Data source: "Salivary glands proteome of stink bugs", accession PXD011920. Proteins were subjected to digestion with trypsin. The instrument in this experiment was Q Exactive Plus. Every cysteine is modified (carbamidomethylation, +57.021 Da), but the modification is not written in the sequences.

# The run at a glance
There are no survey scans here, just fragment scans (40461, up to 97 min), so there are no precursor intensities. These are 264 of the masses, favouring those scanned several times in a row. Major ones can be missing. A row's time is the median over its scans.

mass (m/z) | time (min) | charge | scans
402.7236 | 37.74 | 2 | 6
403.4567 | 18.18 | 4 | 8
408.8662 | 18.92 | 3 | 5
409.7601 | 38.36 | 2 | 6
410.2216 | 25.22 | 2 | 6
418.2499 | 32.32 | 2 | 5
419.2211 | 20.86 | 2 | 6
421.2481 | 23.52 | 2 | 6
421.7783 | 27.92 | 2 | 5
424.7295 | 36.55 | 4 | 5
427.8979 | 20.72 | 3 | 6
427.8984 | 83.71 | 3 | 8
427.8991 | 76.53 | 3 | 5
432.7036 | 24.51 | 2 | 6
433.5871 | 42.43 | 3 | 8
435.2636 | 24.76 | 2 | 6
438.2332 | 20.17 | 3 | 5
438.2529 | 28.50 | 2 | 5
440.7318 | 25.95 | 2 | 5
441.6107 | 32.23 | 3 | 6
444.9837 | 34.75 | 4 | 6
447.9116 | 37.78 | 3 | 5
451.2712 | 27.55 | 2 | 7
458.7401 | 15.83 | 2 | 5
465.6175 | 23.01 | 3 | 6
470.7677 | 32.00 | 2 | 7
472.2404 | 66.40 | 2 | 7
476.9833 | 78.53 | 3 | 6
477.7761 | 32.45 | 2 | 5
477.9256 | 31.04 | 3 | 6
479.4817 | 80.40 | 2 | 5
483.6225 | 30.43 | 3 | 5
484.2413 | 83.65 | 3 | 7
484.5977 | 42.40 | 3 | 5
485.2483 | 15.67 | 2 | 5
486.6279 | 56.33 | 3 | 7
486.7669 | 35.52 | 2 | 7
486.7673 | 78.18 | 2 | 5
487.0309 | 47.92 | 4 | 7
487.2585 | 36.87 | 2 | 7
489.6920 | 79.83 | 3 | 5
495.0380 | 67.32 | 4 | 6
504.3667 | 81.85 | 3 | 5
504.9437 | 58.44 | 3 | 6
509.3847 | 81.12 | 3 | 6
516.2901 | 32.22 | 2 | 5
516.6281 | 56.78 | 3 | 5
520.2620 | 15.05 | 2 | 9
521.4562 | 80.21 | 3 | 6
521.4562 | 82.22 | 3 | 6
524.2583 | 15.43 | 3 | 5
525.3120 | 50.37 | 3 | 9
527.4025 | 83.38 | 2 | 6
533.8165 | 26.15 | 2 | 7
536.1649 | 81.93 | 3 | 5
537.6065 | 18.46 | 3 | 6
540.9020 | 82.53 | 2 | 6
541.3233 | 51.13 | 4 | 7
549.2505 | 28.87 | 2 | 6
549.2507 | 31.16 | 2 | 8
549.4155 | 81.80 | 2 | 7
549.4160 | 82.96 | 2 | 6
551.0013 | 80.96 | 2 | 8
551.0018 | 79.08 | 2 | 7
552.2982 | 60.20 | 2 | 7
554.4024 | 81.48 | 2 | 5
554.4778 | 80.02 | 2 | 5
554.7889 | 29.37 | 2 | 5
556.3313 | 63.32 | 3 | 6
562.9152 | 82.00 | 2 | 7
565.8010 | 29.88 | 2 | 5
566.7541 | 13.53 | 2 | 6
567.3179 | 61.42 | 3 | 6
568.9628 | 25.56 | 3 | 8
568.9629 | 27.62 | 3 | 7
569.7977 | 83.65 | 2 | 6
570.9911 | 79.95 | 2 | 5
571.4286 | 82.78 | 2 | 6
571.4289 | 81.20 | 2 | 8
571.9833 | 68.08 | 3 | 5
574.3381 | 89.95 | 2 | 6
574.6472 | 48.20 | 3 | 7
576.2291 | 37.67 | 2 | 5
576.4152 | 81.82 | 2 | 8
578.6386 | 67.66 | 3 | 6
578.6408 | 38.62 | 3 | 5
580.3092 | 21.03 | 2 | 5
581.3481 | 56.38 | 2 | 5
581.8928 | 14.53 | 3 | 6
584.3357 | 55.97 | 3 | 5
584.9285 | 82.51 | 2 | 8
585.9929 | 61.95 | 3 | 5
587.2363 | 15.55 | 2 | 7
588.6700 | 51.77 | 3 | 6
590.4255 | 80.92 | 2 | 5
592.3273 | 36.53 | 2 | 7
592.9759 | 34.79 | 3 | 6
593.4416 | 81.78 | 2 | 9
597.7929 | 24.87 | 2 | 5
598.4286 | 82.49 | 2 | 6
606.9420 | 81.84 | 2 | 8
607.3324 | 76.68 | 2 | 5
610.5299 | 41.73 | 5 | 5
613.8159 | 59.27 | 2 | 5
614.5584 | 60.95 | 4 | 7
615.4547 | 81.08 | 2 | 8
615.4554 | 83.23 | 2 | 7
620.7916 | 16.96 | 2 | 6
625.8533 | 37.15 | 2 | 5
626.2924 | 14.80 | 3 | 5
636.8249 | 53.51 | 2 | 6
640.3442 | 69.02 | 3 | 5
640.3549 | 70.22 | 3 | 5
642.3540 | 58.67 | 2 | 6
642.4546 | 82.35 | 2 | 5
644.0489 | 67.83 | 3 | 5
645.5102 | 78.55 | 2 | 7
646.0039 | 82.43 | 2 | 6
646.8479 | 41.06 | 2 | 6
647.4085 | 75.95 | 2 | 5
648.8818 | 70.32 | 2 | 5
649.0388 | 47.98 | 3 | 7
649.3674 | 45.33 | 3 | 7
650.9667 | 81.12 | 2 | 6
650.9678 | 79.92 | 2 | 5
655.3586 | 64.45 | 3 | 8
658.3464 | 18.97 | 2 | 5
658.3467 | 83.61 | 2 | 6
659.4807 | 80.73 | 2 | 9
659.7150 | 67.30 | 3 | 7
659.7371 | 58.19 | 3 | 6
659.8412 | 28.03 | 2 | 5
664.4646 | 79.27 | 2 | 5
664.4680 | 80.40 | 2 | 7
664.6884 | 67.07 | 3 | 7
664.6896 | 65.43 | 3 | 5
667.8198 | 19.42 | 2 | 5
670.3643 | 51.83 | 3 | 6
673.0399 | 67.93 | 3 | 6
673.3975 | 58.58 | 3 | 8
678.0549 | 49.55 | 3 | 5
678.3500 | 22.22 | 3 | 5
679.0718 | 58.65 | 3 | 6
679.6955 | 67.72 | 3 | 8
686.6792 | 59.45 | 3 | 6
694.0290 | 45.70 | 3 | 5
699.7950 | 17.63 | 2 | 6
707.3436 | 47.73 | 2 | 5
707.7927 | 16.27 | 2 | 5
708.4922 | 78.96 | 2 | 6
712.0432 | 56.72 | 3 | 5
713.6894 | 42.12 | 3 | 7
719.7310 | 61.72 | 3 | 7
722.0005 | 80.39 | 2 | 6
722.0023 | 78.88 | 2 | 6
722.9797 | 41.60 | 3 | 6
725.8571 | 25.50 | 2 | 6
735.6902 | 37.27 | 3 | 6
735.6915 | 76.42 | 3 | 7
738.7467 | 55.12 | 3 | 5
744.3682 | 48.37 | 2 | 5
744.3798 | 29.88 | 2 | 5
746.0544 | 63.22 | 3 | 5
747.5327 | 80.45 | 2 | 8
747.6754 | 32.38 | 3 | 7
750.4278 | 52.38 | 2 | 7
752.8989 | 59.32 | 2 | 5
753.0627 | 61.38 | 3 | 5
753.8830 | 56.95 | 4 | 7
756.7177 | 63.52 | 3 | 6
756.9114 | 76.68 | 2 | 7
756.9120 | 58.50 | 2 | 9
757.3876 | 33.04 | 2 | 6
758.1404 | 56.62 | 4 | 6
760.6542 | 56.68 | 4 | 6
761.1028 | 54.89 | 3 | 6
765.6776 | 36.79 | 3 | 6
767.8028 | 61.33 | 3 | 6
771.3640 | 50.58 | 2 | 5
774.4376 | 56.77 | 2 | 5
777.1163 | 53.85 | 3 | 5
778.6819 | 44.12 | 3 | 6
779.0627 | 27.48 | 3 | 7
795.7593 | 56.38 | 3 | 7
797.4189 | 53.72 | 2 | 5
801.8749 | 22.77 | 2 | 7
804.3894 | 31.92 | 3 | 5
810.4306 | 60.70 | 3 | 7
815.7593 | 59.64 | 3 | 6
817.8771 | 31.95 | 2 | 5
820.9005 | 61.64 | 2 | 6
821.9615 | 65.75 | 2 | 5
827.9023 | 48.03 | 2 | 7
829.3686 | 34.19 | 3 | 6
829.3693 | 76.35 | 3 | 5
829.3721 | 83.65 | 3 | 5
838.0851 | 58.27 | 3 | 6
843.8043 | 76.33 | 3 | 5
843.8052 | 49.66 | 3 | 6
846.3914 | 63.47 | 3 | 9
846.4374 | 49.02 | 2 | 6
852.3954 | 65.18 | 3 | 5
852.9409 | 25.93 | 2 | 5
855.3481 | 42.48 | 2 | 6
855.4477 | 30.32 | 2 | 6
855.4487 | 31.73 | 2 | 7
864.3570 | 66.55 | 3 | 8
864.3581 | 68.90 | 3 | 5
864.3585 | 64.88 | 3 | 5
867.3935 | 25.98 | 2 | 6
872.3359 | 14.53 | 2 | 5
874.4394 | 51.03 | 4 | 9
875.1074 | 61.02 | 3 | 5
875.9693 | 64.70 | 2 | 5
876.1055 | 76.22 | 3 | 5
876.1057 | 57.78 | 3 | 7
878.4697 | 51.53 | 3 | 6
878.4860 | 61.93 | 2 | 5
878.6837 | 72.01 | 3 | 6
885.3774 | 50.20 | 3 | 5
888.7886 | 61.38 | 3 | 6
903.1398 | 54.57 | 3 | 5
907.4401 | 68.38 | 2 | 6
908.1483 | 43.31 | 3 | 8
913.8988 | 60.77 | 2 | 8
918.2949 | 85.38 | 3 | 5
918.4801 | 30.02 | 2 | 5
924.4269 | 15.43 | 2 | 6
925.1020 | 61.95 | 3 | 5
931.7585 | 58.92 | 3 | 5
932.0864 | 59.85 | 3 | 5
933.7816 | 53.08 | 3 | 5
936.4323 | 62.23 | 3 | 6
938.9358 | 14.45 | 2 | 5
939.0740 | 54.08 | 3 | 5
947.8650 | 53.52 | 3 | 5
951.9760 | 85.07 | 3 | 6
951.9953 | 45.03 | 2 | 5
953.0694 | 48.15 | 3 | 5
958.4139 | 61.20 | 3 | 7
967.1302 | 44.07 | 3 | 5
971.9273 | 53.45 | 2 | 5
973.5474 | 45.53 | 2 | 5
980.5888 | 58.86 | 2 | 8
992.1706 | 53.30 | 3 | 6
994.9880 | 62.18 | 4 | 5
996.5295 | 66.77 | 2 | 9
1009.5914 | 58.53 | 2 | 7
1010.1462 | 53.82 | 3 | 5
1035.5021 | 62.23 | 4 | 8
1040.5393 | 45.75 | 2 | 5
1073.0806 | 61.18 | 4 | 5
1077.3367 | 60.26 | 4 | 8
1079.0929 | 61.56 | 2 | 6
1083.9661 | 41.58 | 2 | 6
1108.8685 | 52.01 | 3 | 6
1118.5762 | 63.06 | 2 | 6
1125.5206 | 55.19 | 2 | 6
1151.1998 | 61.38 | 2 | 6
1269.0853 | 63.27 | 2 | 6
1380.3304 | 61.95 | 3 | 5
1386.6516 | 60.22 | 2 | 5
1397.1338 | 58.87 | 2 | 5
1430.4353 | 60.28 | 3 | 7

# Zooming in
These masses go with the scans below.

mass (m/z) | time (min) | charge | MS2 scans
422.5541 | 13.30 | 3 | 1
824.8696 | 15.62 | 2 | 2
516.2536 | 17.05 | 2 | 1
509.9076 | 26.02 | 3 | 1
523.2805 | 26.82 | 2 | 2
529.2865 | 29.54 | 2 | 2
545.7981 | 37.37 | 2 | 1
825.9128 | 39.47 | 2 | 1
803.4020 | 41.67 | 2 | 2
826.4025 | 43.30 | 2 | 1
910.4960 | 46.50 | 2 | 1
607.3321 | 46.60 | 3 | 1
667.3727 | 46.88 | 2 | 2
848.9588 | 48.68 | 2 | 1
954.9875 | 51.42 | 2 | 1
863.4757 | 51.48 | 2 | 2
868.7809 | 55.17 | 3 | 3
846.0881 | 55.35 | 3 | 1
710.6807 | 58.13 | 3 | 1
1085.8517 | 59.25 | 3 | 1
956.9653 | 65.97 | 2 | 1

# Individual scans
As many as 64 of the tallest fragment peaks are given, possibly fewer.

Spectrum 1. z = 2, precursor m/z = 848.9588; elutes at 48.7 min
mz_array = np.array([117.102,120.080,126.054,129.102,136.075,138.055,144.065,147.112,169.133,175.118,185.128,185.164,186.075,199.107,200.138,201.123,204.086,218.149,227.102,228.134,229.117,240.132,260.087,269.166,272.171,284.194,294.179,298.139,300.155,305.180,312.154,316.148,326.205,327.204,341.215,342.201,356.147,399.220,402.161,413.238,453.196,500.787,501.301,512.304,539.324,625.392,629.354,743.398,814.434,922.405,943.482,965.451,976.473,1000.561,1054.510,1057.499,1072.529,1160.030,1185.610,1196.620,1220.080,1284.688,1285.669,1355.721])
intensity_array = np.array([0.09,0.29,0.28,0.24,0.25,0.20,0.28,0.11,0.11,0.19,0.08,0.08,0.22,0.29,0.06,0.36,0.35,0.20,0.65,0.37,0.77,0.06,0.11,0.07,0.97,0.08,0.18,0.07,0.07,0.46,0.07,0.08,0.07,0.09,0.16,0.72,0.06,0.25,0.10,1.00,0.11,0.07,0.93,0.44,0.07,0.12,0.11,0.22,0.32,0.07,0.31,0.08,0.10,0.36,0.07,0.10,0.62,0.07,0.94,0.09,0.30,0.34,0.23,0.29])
Top candidate: DLIAVLEEANQPVSAK
Est. probability: 99%
Peak assignments: y1 at 147.112 | y2 at 218.149 | y3 at 305.180 | y5 at 501.301 | y6 at 629.354 | y7 at 743.398 | y8 at 814.434 | y9 at 943.482 | y10 at 1072.529 | y11 at 1185.610 | y12 at 1284.688 | y13 at 1355.721 | b2 at 229.117 | b3 at 342.201 | b4 at 413.238 | b5 at 512.304 | b6 at 625.392 | b11 at 1196.620 | y1-H2O at 129.102 | y2-H2O at 200.138 | y10-H2O at 1054.510 | a2 at 201.123 | internal IA at 185.128 | internal IAV at 284.194

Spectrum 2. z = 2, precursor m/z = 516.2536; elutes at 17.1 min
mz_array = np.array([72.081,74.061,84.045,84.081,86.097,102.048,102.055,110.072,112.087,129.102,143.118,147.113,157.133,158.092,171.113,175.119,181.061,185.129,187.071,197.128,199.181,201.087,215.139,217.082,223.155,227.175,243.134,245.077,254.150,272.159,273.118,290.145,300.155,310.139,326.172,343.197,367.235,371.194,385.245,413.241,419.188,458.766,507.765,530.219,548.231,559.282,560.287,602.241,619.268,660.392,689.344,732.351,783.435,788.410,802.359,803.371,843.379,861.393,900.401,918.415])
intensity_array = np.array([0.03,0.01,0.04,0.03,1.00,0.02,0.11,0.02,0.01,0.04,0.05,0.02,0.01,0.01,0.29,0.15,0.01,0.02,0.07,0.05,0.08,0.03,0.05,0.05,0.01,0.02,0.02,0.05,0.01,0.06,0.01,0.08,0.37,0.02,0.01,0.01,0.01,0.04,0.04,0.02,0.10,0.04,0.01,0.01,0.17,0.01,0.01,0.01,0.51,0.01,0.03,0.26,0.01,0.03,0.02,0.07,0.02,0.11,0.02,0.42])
Top candidate: IGELAEEDR
Est. probability: 99%
Peak assignments: y1 at 175.119 | y2 at 290.145 | y3 at 419.188 | y4 at 548.231 | y5 at 619.268 | y5++ at 310.139 | y6 at 732.351 | y7 at 861.393 | y8 at 918.415 | b2 at 171.113 | b3 at 300.155 | b4 at 413.241 | y1-NH3 at 158.092 | y2-NH3 at 273.118 | y4-H2O at 530.219 | y5-NH3 at 602.241 | y7-H2O at 843.379 | y8-H2O at 900.401 | a2 at 143.118 | a3 at 272.159 | a4 at 385.245 | internal LA-CO at 157.133 | internal LA at 185.129 | internal GE at 187.071 | internal AE at 201.087 | internal EL-CO at 215.139 | internal ED-CO at 217.082 | internal EL at 243.134 | internal ED at 245.077 | internal GELA at 371.194 | imm E-H2O at 84.045 | imm L/I at 86.097 | imm E at 102.055 | imm R-NH3 at 112.087

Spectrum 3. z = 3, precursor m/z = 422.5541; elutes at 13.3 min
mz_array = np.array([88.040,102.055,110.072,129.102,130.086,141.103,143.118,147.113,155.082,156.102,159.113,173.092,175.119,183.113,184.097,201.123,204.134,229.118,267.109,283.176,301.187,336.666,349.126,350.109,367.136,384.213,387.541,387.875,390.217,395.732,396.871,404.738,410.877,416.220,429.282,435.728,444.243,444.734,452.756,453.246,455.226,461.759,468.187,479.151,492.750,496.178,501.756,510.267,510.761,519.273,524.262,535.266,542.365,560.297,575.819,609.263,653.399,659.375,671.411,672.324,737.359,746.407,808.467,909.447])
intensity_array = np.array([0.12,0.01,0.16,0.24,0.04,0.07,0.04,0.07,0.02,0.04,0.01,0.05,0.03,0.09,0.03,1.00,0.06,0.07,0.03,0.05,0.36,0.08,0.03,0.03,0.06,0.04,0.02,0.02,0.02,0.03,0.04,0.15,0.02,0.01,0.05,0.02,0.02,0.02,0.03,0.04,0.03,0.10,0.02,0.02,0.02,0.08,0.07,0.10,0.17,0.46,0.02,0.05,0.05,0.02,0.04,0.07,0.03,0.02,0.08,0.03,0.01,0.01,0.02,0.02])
Top candidate: DLDNHEIKPGK
Est. probability: 99%
Peak assignments: y1 at 147.113 | y2 at 204.134 | y3 at 301.187 | y4 at 429.282 | y5 at 542.365 | y6 at 671.411 | y7 at 808.467 | y7++ at 404.738 | y8++ at 461.759 | y9++ at 519.273 | y10++ at 575.819 | y10+++ at 384.213 | b2 at 229.118 | y1-H2O at 129.102 | y1-NH3 at 130.086 | y3-H2O at 283.176 | y6-H2O at 653.399 | y7-H2O++ at 395.732 | y8-H2O++ at 452.756 | y8-NH3++ at 453.246 | y9-H2O++ at 510.267 | y9-NH3++ at 510.761 | a1 at 88.040 | a2 at 201.123 | internal PG at 155.082 | internal HE at 267.109 | internal DNH at 367.136 | internal DNHE at 496.178 | imm E at 102.055 | imm H at 110.072

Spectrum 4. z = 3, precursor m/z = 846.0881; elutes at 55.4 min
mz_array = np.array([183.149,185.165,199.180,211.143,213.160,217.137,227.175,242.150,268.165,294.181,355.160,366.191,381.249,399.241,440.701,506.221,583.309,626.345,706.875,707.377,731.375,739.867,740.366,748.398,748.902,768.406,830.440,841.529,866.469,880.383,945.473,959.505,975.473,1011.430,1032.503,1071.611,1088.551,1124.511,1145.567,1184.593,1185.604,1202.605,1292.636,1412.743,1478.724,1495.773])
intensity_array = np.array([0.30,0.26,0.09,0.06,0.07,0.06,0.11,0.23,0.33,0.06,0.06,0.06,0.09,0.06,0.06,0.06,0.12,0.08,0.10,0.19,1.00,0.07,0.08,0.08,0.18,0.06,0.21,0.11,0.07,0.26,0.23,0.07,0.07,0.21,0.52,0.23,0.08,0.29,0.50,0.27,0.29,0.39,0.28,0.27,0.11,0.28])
Top candidate: VYCESQLMLPIGLSDVPGEAMVK
Est. probability: 90%
Peak assignments: y7 at 731.375 | y7++ at 366.191 | y8 at 830.440 | y9 at 945.473 | y10 at 1032.503 | y12 at 1202.605 | y14 at 1412.743 | y14++ at 706.875 | b7 at 880.383 | b8 at 1011.430 | b9 at 1124.511 | y12-H2O at 1184.593 | internal LP-CO at 183.149 | internal LP at 211.143 | internal QL at 242.150 | internal PIG at 268.165 | internal PGEA at 355.160 | internal LPIG at 381.249 | internal PIGLSD at 583.309 | y12-H2O isotope at 1185.604

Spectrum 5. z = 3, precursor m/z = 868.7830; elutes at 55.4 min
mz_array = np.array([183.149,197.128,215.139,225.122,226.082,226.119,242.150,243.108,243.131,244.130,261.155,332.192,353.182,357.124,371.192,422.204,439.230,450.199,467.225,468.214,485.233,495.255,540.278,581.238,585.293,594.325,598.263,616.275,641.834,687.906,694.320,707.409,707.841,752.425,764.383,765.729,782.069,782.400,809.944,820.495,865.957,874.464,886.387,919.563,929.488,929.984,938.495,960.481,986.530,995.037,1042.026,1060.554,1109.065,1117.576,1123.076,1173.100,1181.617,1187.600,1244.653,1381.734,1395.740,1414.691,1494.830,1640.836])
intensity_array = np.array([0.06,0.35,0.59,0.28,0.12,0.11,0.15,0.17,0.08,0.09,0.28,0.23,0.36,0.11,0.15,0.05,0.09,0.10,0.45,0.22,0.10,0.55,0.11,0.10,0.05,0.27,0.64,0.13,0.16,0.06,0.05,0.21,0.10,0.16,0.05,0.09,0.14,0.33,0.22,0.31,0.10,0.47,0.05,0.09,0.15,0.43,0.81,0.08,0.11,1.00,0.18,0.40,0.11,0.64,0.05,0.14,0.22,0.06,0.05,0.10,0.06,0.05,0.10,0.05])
Top candidate: ELQNMLQEDELRDAVLLVYANK
Est. probability: 99%
Peak assignments: y2 at 261.155 | y3 at 332.192 | y4 at 495.255 | y5 at 594.325 | y6 at 707.409 | y7 at 820.495 | y8 at 919.563 | y12++ at 687.906 | y13++ at 752.425 | y14++ at 809.944 | y15++ at 874.464 | y16++ at 938.495 | y17++ at 995.037 | y18++ at 1060.554 | y19++ at 1117.576 | y20++ at 1181.617 | b2 at 243.131 | b3 at 371.192 | b4 at 485.233 | b5 at 616.275 | y2-NH3 at 244.130 | y15-NH3++ at 865.957 | y16-H2O++ at 929.488 | y16-NH3++ at 929.984 | y17-NH3++ at 986.530 | y19-NH3++ at 1109.065 | y20-NH3++ at 1173.100 | b2-H2O at 225.122 | b3-H2O at 353.182 | b4-H2O at 467.225 | b5-H2O at 598.263 | a2 at 215.139 | internal LQ at 242.150 | internal QN at 243.108

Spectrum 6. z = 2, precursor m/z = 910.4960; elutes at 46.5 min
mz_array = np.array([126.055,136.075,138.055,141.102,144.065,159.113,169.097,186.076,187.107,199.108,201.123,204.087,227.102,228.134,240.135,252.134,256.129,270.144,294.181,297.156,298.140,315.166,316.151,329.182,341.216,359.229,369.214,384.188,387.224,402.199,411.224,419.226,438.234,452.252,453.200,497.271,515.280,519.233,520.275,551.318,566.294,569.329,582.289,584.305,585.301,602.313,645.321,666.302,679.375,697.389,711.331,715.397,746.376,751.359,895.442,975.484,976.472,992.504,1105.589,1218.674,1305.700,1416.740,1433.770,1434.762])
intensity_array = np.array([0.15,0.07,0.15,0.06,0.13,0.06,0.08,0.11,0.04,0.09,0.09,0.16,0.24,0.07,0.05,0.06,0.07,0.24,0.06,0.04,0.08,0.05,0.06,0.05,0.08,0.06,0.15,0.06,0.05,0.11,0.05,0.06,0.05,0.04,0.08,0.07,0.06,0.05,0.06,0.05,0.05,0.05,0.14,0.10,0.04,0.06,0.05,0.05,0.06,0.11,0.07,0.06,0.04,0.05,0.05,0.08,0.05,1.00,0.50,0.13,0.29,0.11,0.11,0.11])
Top candidate: ISSVQSIIPALEYANSK
Est. probability: 99%
Peak assignments: y4 at 419.226 | y5 at 582.289 | y6 at 711.331 | y8 at 895.442 | y9 at 992.504 | y10 at 1105.589 | y11 at 1218.674 | y12 at 1305.700 | y13 at 1433.770 | b2 at 201.123 | b4 at 387.224 | b5 at 515.280 | b6 at 602.313 | b7 at 715.397 | y4-NH3 at 402.199 | y9-NH3 at 975.484 | y13-NH3 at 1416.740 | b3-H2O at 270.144 | b4-H2O at 369.214 | b5-H2O at 497.271 | b6-H2O at 584.305 | b7-H2O at 697.389 | a4 at 359.229 | internal PA-CO at 141.102 | internal SV-CO at 159.113 | internal PA at 169.097 | internal SV at 187.107 | internal VQ at 228.134 | internal SVQ-H2O at 297.156 | internal SVQ at 315.166 | internal QSI at 329.182 | internal PALE at 411.224 | internal PALEYA at 645.321 | imm Y at 136.075 | y13 isotope at 1434.762

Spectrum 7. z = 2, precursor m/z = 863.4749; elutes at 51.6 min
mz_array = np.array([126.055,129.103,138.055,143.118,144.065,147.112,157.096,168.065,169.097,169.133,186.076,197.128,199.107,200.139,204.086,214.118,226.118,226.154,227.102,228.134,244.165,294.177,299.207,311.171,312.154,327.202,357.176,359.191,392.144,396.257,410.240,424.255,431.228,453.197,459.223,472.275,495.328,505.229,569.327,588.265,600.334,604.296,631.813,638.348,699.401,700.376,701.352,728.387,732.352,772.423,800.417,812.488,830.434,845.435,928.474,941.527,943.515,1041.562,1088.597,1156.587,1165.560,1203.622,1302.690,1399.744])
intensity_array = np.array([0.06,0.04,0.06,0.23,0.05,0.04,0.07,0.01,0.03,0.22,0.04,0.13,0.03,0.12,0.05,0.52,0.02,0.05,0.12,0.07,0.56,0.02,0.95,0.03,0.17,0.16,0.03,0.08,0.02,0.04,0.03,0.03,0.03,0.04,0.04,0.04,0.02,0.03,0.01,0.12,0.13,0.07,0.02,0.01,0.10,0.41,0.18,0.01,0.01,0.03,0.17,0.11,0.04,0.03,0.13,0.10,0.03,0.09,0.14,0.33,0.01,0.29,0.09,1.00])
Top candidate: VGGIPVDFELVQIDPK
Est. probability: 99%
Peak assignments: y1 at 147.112 | y2 at 244.165 | y3 at 359.191 | y4 at 472.275 | y5 at 600.334 | y6 at 699.401 | y7 at 812.488 | y8 at 941.527 | y9 at 1088.597 | y10 at 1203.622 | y11 at 1302.690 | y12 at 1399.744 | y12++ at 700.376 | b2 at 157.096 | b3 at 214.118 | b4 at 327.202 | b5 at 424.255 | b7 at 638.348 | y2-H2O at 226.154 | a2 at 129.103 | a4 at 299.207 | a5 at 396.257 | internal PV-CO at 169.133 | internal PV at 197.128 | internal VQ-CO at 200.139 | internal VQ at 228.134 | internal PVD at 312.154 | internal QID at 357.176 | internal DFE at 392.144 | internal PVDF at 459.223 | internal DFEL at 505.229 | internal PVDFE at 588.265 | internal PVDFEL at 701.352

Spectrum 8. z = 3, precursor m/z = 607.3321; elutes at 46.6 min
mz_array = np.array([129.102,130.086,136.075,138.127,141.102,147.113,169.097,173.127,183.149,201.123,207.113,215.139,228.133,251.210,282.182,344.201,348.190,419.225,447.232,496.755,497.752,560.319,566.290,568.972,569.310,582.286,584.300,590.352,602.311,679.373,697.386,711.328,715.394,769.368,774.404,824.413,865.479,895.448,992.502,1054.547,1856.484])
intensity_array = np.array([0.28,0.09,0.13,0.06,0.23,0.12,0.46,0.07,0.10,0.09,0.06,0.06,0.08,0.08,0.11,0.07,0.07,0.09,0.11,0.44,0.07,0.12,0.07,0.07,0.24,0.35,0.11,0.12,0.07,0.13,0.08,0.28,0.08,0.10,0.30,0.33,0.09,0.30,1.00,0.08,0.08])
Same neutral mass as scan 6, in a different charge state and at about the same time. The peaks in common include that scan's b2, b6, b7, y4, y5, y6, y8 and y9.
Top candidate: ISSVQSIIPALEYANSK
Est. probability: 99%
Peak assignments: y1 at 147.113 | y3 at 348.190 | y4 at 419.225 | y5 at 582.286 | y6 at 711.328 | y7 at 824.413 | y8 at 895.448 | y9 at 992.502 | y9++ at 496.755 | b2 at 201.123 | b6 at 602.311 | b7 at 715.394 | y1-H2O at 129.102 | y1-NH3 at 130.086 | b6-H2O at 584.300 | b7-H2O at 697.386 | a2 at 173.127 | internal PA-CO at 141.102 | internal PA at 169.097 | internal VQ at 228.133 | internal IPA at 282.182 | imm Y at 136.075

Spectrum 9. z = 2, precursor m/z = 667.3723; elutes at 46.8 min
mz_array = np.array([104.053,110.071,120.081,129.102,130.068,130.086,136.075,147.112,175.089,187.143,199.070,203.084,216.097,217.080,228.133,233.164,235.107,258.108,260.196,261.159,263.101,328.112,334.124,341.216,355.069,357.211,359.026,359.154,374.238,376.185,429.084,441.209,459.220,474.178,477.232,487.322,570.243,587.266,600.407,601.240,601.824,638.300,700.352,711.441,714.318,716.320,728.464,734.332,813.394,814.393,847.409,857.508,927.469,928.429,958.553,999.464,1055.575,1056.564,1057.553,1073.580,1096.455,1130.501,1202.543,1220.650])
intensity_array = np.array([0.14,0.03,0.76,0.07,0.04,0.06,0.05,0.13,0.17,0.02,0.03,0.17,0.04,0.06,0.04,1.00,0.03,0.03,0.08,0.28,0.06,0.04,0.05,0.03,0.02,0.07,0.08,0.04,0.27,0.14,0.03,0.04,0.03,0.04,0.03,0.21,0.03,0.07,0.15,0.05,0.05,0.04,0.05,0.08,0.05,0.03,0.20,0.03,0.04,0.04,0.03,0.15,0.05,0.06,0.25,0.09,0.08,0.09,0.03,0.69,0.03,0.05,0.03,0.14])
Top candidate: LFDTEQLLNLK
Est. probability: 99%
Peak assignments: y1 at 147.112 | y2 at 260.196 | y3 at 374.238 | y4 at 487.322 | y5 at 600.407 | y6 at 728.464 | y7 at 857.508 | y8 at 958.553 | y9 at 1073.580 | y10 at 1220.650 | b2 at 261.159 | b3 at 376.185 | b4 at 477.232 | b6 at 734.332 | b7 at 847.409 | y1-H2O at 129.102 | y1-NH3 at 130.086 | y3-NH3 at 357.211 | y6-NH3 at 711.441 | y9-H2O at 1055.575 | y10-H2O++ at 601.824 | b4-H2O at 459.220 | b6-H2O at 716.320 | a2 at 233.164 | internal DT-H2O at 199.070 | internal DT at 217.080 | internal LN at 228.133 | internal FD-CO at 235.107 | internal EQ at 258.108 | internal FD at 263.101 | internal LLN at 341.216 | internal TEQ at 359.154 | internal DTEQ at 474.178 | imm F at 120.081
Probably mixed in: MAMADVLCYMK (2+), giving b2 at 203.084 | b3 at 334.124 | y6 at 813.394 | y7 at 928.429 | y8 at 999.464 | y9 at 1130.501

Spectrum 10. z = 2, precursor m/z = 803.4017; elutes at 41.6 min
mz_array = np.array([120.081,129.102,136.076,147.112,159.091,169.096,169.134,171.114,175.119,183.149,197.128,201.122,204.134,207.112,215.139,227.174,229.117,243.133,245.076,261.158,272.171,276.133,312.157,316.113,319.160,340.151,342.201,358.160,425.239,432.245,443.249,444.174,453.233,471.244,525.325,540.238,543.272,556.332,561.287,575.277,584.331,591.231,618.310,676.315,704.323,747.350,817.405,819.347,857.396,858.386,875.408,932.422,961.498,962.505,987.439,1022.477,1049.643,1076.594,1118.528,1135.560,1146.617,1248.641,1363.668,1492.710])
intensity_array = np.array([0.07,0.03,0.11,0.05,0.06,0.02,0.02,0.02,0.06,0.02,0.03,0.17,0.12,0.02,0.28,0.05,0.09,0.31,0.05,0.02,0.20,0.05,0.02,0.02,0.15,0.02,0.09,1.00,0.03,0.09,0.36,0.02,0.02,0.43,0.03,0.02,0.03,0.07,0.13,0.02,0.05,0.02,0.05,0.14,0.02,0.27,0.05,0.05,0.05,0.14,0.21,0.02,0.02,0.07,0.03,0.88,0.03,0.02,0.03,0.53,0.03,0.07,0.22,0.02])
Top candidate: IEDIIFQADE[+14.0157]VDGK
Est. probability: 30%
Alternatives: IEDIIFQADEVD[+14.0157]GK (30%); something unlisted (40%)
Peak assignments, taking the likeliest candidate: y1 at 147.112 | y2 at 204.134 | y3 at 319.160 | y5 at 561.287 | y6 at 676.315 | y7 at 747.350 | y8 at 875.408 | y9 at 1022.477 | y10 at 1135.560 | y11 at 1248.641 | y12 at 1363.668 | y13 at 1492.710 | b2 at 243.133 | b3 at 358.160 | b4 at 471.244 | b5 at 584.331 | y1-H2O at 129.102 | y5-H2O at 543.272 | y8-H2O at 857.396 | y8-NH3 at 858.386 | y10-NH3 at 1118.528 | b3-H2O at 340.151 | b4-H2O at 453.233 | a2 at 215.139 | a4 at 443.249 | a5 at 556.332 | internal DI-CO at 201.122 | internal II at 227.174 | internal DI at 229.117 | internal ED at 245.076 | internal IF at 261.158 | internal FQ at 276.133 | internal DII at 342.201 | imm F at 120.081

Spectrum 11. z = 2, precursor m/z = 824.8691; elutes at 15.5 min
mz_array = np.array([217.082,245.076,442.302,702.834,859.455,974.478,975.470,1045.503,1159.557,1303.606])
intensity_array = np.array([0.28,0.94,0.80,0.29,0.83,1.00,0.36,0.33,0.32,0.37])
Top candidate: DETGSNADSSENPVVK
Est. probability: 90%
Peak assignments: y4 at 442.302 | y8 at 859.455 | y9 at 974.478 | y10 at 1045.503 | y11 at 1159.557 | y13 at 1303.606 | y14++ at 702.834 | b2 at 245.076 | a2 at 217.082

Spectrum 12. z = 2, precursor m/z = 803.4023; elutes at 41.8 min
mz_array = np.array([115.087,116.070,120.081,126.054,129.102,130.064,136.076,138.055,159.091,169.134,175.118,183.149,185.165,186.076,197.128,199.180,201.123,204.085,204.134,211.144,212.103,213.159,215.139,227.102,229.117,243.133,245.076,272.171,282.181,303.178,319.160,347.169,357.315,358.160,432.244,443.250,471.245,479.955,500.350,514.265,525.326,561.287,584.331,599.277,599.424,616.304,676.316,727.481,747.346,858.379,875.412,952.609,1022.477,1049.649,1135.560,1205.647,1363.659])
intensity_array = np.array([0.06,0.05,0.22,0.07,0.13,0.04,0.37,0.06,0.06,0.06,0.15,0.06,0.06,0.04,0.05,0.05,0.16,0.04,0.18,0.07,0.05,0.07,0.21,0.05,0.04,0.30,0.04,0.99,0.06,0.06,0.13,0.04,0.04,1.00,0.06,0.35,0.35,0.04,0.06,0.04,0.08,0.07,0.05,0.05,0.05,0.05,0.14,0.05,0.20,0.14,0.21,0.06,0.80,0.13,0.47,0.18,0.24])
Top candidate: IEDIIFQADE[+14.0157]VDGK
Est. probability: 40%
Alternatives: IEDIIFQADEVD[+14.0157]GK (30%); something unlisted (30%)
Peak assignments, taking the likeliest candidate: y2 at 204.134 | y3 at 319.160 | y5 at 561.287 | y6 at 676.316 | y7 at 747.346 | y8 at 875.412 | y9 at 1022.477 | y10 at 1135.560 | y12 at 1363.659 | b2 at 243.133 | b3 at 358.160 | b4 at 471.245 | b5 at 584.331 | y1-H2O at 129.102 | y8-NH3 at 858.379 | a2 at 215.139 | a4 at 443.250 | internal DI-CO at 201.123 | internal DI at 229.117 | internal ED at 245.076 | internal FQA at 347.169 | imm F at 120.081

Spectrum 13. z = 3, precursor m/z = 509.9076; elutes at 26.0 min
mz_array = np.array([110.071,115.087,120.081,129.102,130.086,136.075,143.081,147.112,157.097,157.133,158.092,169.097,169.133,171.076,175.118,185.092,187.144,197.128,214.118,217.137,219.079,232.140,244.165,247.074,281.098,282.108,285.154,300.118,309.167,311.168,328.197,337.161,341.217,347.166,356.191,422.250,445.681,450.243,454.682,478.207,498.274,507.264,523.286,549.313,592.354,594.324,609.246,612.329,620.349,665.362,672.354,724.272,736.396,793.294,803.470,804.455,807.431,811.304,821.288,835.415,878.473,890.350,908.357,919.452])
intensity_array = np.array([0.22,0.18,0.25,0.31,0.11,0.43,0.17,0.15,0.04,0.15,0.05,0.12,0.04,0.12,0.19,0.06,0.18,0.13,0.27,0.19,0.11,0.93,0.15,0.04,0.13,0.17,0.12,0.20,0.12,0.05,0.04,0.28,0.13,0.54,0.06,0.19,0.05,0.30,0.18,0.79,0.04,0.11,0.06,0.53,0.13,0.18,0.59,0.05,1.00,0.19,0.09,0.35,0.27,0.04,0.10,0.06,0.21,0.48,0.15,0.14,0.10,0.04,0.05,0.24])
Top candidate: AGAHIVAPSDMMDGR
Est. probability: 99%
Peak assignments: y1 at 175.118 | y2 at 232.140 | y3 at 347.166 | y4 at 478.207 | y5 at 609.246 | y6 at 724.272 | y7 at 811.304 | y8 at 908.357 | y8++ at 454.682 | b4 at 337.161 | b5 at 450.243 | b6 at 549.313 | b7 at 620.349 | b10 at 919.452 | y1-NH3 at 158.092 | y7-H2O at 793.294 | y8-H2O at 890.350 | y8-H2O++ at 445.681 | a4 at 309.167 | a5 at 422.250 | a7 at 592.354 | internal PS-CO at 157.097 | internal AP at 169.097 | internal PS at 185.092 | internal DM-CO at 219.079 | internal DM at 247.074 | internal PSD-H2O at 282.108 | internal PSD at 300.118 | imm H at 110.071

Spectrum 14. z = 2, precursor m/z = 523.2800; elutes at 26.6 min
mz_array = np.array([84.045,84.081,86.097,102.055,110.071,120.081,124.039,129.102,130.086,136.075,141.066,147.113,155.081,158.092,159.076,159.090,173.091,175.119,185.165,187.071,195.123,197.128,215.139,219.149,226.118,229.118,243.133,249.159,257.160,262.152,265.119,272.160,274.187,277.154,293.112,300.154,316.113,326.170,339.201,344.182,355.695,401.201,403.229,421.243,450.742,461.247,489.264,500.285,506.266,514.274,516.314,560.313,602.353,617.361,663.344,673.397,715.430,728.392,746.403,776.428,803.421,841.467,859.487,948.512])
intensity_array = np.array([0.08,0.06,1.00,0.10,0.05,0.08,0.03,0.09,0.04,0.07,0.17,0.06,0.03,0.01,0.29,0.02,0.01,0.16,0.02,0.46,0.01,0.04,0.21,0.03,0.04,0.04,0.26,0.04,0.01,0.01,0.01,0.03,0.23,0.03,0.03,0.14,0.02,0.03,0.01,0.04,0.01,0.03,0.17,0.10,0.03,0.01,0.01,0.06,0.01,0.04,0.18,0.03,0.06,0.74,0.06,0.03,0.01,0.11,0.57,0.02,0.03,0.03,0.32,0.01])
Top candidate: GELETLEVR
Est. probability: 99%
Peak assignments: y1 at 175.119 | y2 at 274.187 | y3 at 403.229 | y4 at 516.314 | y5 at 617.361 | y6 at 746.403 | y7 at 859.487 | b2 at 187.071 | b3 at 300.154 | y1-NH3 at 158.092 | y2-NH3 at 257.160 | y6-H2O at 728.392 | y7-H2O++ at 421.243 | a2 at 159.076 | a3 at 272.160 | prec-H2O++ at 514.274 | internal TL-H2O at 197.128 | internal TL at 215.139 | internal EV at 229.118 | internal EL at 243.133 | internal LET-H2O at 326.170 | internal LET at 344.182 | imm E-H2O at 84.045 | imm L/I at 86.097 | imm E at 102.055

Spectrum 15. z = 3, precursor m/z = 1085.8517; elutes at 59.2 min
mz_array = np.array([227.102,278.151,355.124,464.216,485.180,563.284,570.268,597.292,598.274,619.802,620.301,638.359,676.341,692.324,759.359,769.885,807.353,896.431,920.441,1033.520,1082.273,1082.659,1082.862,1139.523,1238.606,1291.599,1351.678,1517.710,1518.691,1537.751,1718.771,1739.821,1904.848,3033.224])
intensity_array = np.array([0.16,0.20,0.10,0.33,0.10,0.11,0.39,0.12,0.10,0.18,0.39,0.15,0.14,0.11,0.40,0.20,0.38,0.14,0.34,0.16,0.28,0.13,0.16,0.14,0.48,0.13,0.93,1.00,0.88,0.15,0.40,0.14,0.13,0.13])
Top candidate: KGQNPIEEQDVIWSNPEEELLDEVADMK
Est. probability: 99%
Peak assignments: y2 at 278.151 | y4 at 464.216 | y5 at 563.284 | y6 at 692.324 | y7 at 807.353 | y8 at 920.441 | y9 at 1033.520 | y11 at 1291.599 | y13 at 1517.710 | y13++ at 759.359 | y15 at 1718.771 | y16 at 1904.848 | b6 at 638.359 | b8 at 896.431 | b10 at 1139.523 | b10++ at 570.268 | b11 at 1238.606 | b11++ at 619.802 | b12 at 1351.678 | b12++ at 676.341 | b13 at 1537.751 | internal PE at 227.102

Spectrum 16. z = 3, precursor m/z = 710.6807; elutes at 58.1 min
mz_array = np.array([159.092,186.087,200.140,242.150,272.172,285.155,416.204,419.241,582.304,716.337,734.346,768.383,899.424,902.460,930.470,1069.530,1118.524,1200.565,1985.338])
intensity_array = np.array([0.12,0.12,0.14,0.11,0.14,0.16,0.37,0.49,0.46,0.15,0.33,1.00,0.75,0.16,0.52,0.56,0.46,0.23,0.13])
Top candidate: TREPYSPVMGLMWYFPR
Est. probability: 99%
Peak assignments: y2 at 272.172 | y3 at 419.241 | y4 at 582.304 | y5 at 768.383 | y6 at 899.424 | y8 at 1069.530 | y9 at 1200.565 | b6 at 734.346 | b7++ at 416.204 | b8 at 930.470 | b10 at 1118.524 | b6-H2O at 716.337 | imm W at 159.092

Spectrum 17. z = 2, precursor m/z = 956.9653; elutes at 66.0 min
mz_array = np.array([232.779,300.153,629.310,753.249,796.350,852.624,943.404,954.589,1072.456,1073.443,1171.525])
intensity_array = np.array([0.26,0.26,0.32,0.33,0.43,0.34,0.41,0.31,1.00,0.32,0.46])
Top candidate: DALTDLLVEFGTDDGGFK
Est. probability: 90%
Peak assignments: y8 at 796.350 | y9 at 943.404 | y10 at 1072.456 | y11 at 1171.525 | b3 at 300.153 | b6 at 629.310

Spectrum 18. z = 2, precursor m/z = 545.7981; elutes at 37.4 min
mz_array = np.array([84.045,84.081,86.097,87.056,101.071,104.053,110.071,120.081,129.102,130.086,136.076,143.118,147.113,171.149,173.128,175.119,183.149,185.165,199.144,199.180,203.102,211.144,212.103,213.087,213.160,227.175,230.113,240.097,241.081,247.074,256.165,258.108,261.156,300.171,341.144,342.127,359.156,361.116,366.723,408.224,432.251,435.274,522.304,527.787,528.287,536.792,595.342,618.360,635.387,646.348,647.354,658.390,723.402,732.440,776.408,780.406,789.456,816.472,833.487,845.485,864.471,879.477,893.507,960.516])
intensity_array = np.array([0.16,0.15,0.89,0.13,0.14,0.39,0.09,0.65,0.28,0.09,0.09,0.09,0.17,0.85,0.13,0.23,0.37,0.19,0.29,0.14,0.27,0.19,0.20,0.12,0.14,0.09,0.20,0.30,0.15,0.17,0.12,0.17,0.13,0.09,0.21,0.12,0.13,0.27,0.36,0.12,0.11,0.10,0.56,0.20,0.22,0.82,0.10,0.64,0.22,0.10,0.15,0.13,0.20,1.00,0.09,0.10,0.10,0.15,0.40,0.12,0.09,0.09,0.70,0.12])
Top candidate: QETPISFLR
Est. probability: 99%
Peak assignments: y1 at 175.119 | y3 at 435.274 | y4 at 522.304 | y5 at 635.387 | y6 at 732.440 | y6++ at 366.723 | y7 at 833.487 | b2 at 258.108 | b3 at 359.156 | y5-NH3 at 618.360 | b2-H2O at 240.097 | b2-NH3 at 241.081 | b3-H2O at 341.144 | b3-NH3 at 342.127 | a1 at 101.071 | a2 at 230.113 | prec-H2O++ at 536.792 | internal PI-CO at 183.149 | internal PI at 211.144 | imm E-H2O at 84.045 | imm L/I at 86.097 | imm F at 120.081

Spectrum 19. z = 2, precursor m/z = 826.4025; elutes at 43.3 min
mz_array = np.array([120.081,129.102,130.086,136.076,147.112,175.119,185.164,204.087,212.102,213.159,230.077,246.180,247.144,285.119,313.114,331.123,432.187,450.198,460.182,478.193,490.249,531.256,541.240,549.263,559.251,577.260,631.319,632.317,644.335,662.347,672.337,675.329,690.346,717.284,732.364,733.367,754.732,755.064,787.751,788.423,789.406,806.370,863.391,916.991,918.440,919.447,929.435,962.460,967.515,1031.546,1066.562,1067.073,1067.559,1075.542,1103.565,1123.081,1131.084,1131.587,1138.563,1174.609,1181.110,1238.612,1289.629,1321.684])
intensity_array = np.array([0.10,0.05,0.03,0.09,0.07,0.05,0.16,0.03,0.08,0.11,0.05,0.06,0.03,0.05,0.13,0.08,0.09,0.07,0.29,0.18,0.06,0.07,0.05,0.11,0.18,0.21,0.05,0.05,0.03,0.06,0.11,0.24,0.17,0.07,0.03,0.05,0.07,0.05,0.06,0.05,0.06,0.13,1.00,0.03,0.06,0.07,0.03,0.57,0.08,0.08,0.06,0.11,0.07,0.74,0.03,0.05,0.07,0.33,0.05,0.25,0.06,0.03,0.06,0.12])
Top candidate: N[+0.9840]GGTFVLVGMGQDEVK
Est. probability: 99%
Peak assignments: y1 at 147.112 | y2 at 246.180 | y4 at 490.249 | y6 at 675.329 | y7 at 806.370 | y8 at 863.391 | y9 at 962.460 | y10 at 1075.542 | y11 at 1174.609 | y12 at 1321.684 | b3 at 230.077 | b4 at 331.123 | b5 at 478.193 | b6 at 577.260 | b7 at 690.346 | b8 at 789.406 | y1-H2O at 129.102 | y1-NH3 at 130.086 | b4-H2O at 313.114 | b5-H2O at 460.182 | b6-H2O at 559.251 | b7-H2O at 672.337 | a5 at 450.198 | a6 at 549.263 | a7 at 662.347 | internal VL-CO at 185.164 | internal VL at 213.159 | internal FV at 247.144 | imm F at 120.081

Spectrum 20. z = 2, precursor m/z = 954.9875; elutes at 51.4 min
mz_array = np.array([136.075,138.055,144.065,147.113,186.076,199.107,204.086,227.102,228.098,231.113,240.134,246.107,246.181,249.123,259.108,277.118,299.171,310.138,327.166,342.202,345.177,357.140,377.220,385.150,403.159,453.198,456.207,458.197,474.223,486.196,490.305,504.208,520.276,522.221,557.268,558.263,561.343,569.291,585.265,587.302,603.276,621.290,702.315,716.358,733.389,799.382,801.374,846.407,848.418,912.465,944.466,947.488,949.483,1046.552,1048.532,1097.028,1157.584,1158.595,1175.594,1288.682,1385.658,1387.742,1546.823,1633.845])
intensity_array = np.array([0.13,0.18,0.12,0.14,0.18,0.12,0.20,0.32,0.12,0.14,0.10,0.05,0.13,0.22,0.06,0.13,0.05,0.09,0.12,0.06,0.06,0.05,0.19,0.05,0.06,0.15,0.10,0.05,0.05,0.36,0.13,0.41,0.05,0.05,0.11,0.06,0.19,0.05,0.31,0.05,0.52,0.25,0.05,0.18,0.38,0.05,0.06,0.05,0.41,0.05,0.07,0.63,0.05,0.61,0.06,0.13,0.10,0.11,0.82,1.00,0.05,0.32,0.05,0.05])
Top candidate: EFSGTVIEVVN[+0.9840]GDALMVK
Est. probability: 99%
Peak assignments: y1 at 147.113 | y2 at 246.181 | y3 at 377.220 | y4 at 490.305 | y5 at 561.343 | y7 at 733.389 | y8 at 848.418 | y9 at 947.488 | y10 at 1046.552 | y11 at 1175.594 | y12 at 1288.682 | y13 at 1387.742 | b2 at 277.118 | b5 at 522.221 | b6 at 621.290 | y11-H2O at 1157.584 | b2-H2O at 259.108 | b4-H2O at 403.159 | b5-H2O at 504.208 | b6-H2O at 603.276 | b7-H2O at 716.358 | b9-H2O at 944.466 | a2 at 249.123 | internal SGT-H2O at 228.098 | internal SGT at 246.107 | internal VIE at 342.202 | internal SGTV at 345.177 | y11-H2O isotope at 1158.595

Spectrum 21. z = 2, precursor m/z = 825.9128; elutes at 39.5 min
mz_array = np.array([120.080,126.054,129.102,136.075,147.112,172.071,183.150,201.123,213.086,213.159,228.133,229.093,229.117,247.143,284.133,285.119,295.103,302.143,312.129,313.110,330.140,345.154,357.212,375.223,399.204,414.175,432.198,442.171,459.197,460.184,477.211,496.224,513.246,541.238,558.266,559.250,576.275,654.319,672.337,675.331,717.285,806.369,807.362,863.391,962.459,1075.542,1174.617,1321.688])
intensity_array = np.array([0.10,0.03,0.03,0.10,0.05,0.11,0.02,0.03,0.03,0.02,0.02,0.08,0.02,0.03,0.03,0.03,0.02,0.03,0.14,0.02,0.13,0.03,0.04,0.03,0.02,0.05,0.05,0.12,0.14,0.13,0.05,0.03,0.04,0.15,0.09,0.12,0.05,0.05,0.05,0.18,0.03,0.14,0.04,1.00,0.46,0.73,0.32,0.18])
Compared with scan 19, this peptide measures about 0.98 Da lighter. The peaks in common include that scan's y1, y6, y7, y8, y9, y10, y11 and y12. Moved by the same mass: that scan's b3 to 229.093, b4 to 330.140, b5 to 477.211, b6 to 576.275.
Top candidate: NGGTFVLVGMGQDEVK
Est. probability: 99%
Peak assignments: y1 at 147.112 | y3 at 375.223 | y6 at 675.331 | y7 at 806.369 | y8 at 863.391 | y8++ at 432.198 | y9 at 962.459 | y10 at 1075.542 | y11 at 1174.617 | y12 at 1321.688 | b2 at 172.071 | b3 at 229.093 | b4 at 330.140 | b5 at 477.211 | b6 at 576.275 | y1-H2O at 129.102 | y3-H2O at 357.212 | b4-H2O at 312.129 | b4-NH3 at 313.110 | b5-H2O at 459.197 | b5-NH3 at 460.184 | b6-H2O at 558.266 | b6-NH3 at 559.250 | b7-NH3 at 672.337 | a4 at 302.143 | internal EV-CO at 201.123 | internal VL at 213.159 | internal EV at 229.117 | internal FV at 247.143 | imm F at 120.080

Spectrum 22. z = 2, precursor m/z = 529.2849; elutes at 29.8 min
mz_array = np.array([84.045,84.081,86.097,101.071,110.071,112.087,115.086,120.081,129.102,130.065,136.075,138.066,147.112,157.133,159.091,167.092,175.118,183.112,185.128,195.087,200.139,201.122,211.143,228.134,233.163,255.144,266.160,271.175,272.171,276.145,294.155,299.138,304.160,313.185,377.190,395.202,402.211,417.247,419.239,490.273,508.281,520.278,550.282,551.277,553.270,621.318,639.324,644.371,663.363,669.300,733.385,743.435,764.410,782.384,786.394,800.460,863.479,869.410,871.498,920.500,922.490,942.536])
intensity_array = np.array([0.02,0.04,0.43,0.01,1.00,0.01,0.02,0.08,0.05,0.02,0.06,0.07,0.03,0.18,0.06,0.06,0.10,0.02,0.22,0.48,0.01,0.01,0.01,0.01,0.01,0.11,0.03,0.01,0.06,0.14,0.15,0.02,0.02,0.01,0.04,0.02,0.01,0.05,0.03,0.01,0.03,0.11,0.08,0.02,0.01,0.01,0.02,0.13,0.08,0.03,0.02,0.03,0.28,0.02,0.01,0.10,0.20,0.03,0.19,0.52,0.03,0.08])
Top candidate: HGVTIMFPR
Est. probability: 99%
Peak assignments: y1 at 175.118 | y2 at 272.171 | y3 at 419.239 | y4 at 550.282 | y5 at 663.363 | y6 at 764.410 | y7 at 863.479 | y8 at 920.500 | b2 at 195.087 | b3 at 294.155 | b4 at 395.202 | b5 at 508.281 | b6 at 639.324 | b7 at 786.394 | y2-NH3 at 255.144 | y3-NH3 at 402.211 | b3-H2O at 276.145 | b4-H2O at 377.190 | b5-H2O at 490.273 | b6-H2O at 621.318 | a2 at 167.092 | a3 at 266.160 | prec-H2O++ at 520.278 | internal VT-H2O at 183.112 | internal VT at 201.122 | imm L/I at 86.097 | imm H at 110.071 | imm R-NH3 at 112.087 | imm F at 120.081

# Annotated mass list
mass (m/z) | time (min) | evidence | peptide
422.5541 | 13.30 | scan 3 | DLDNHEIKPGK
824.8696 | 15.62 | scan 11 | DETGSNADSSENPVVK
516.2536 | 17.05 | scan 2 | IGELAEEDR
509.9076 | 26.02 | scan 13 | AGAHIVAPSDMMDGR
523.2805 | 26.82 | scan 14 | GELETLEVR
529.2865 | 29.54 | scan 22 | HGVTIMFPR
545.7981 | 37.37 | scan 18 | QETPISFLR
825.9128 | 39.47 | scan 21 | NGGTFVLVGMGQDEVK
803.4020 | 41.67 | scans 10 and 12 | IEDIIFQADE[+14.0157]VDGK (only a guess)
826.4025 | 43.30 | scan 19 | N[+0.9840]GGTFVLVGMGQDEVK
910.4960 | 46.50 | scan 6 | ISSVQSIIPALEYANSK
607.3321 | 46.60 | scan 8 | ISSVQSIIPALEYANSK
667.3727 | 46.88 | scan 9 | LFDTEQLLNLK
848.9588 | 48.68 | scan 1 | DLIAVLEEANQPVSAK
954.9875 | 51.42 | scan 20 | EFSGTVIEVVN[+0.9840]GDALMVK
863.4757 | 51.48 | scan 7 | VGGIPVDFELVQIDPK
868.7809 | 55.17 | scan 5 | ELQNMLQEDELRDAVLLVYANK
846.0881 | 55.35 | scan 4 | VYCESQLMLPIGLSDVPGEAMVK
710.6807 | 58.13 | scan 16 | TREPYSPVMGLMWYFPR
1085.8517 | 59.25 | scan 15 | KGQNPIEEQDVIWSNPEEELLDEVADMK
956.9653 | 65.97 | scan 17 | DALTDLLVEFGTDDGGFK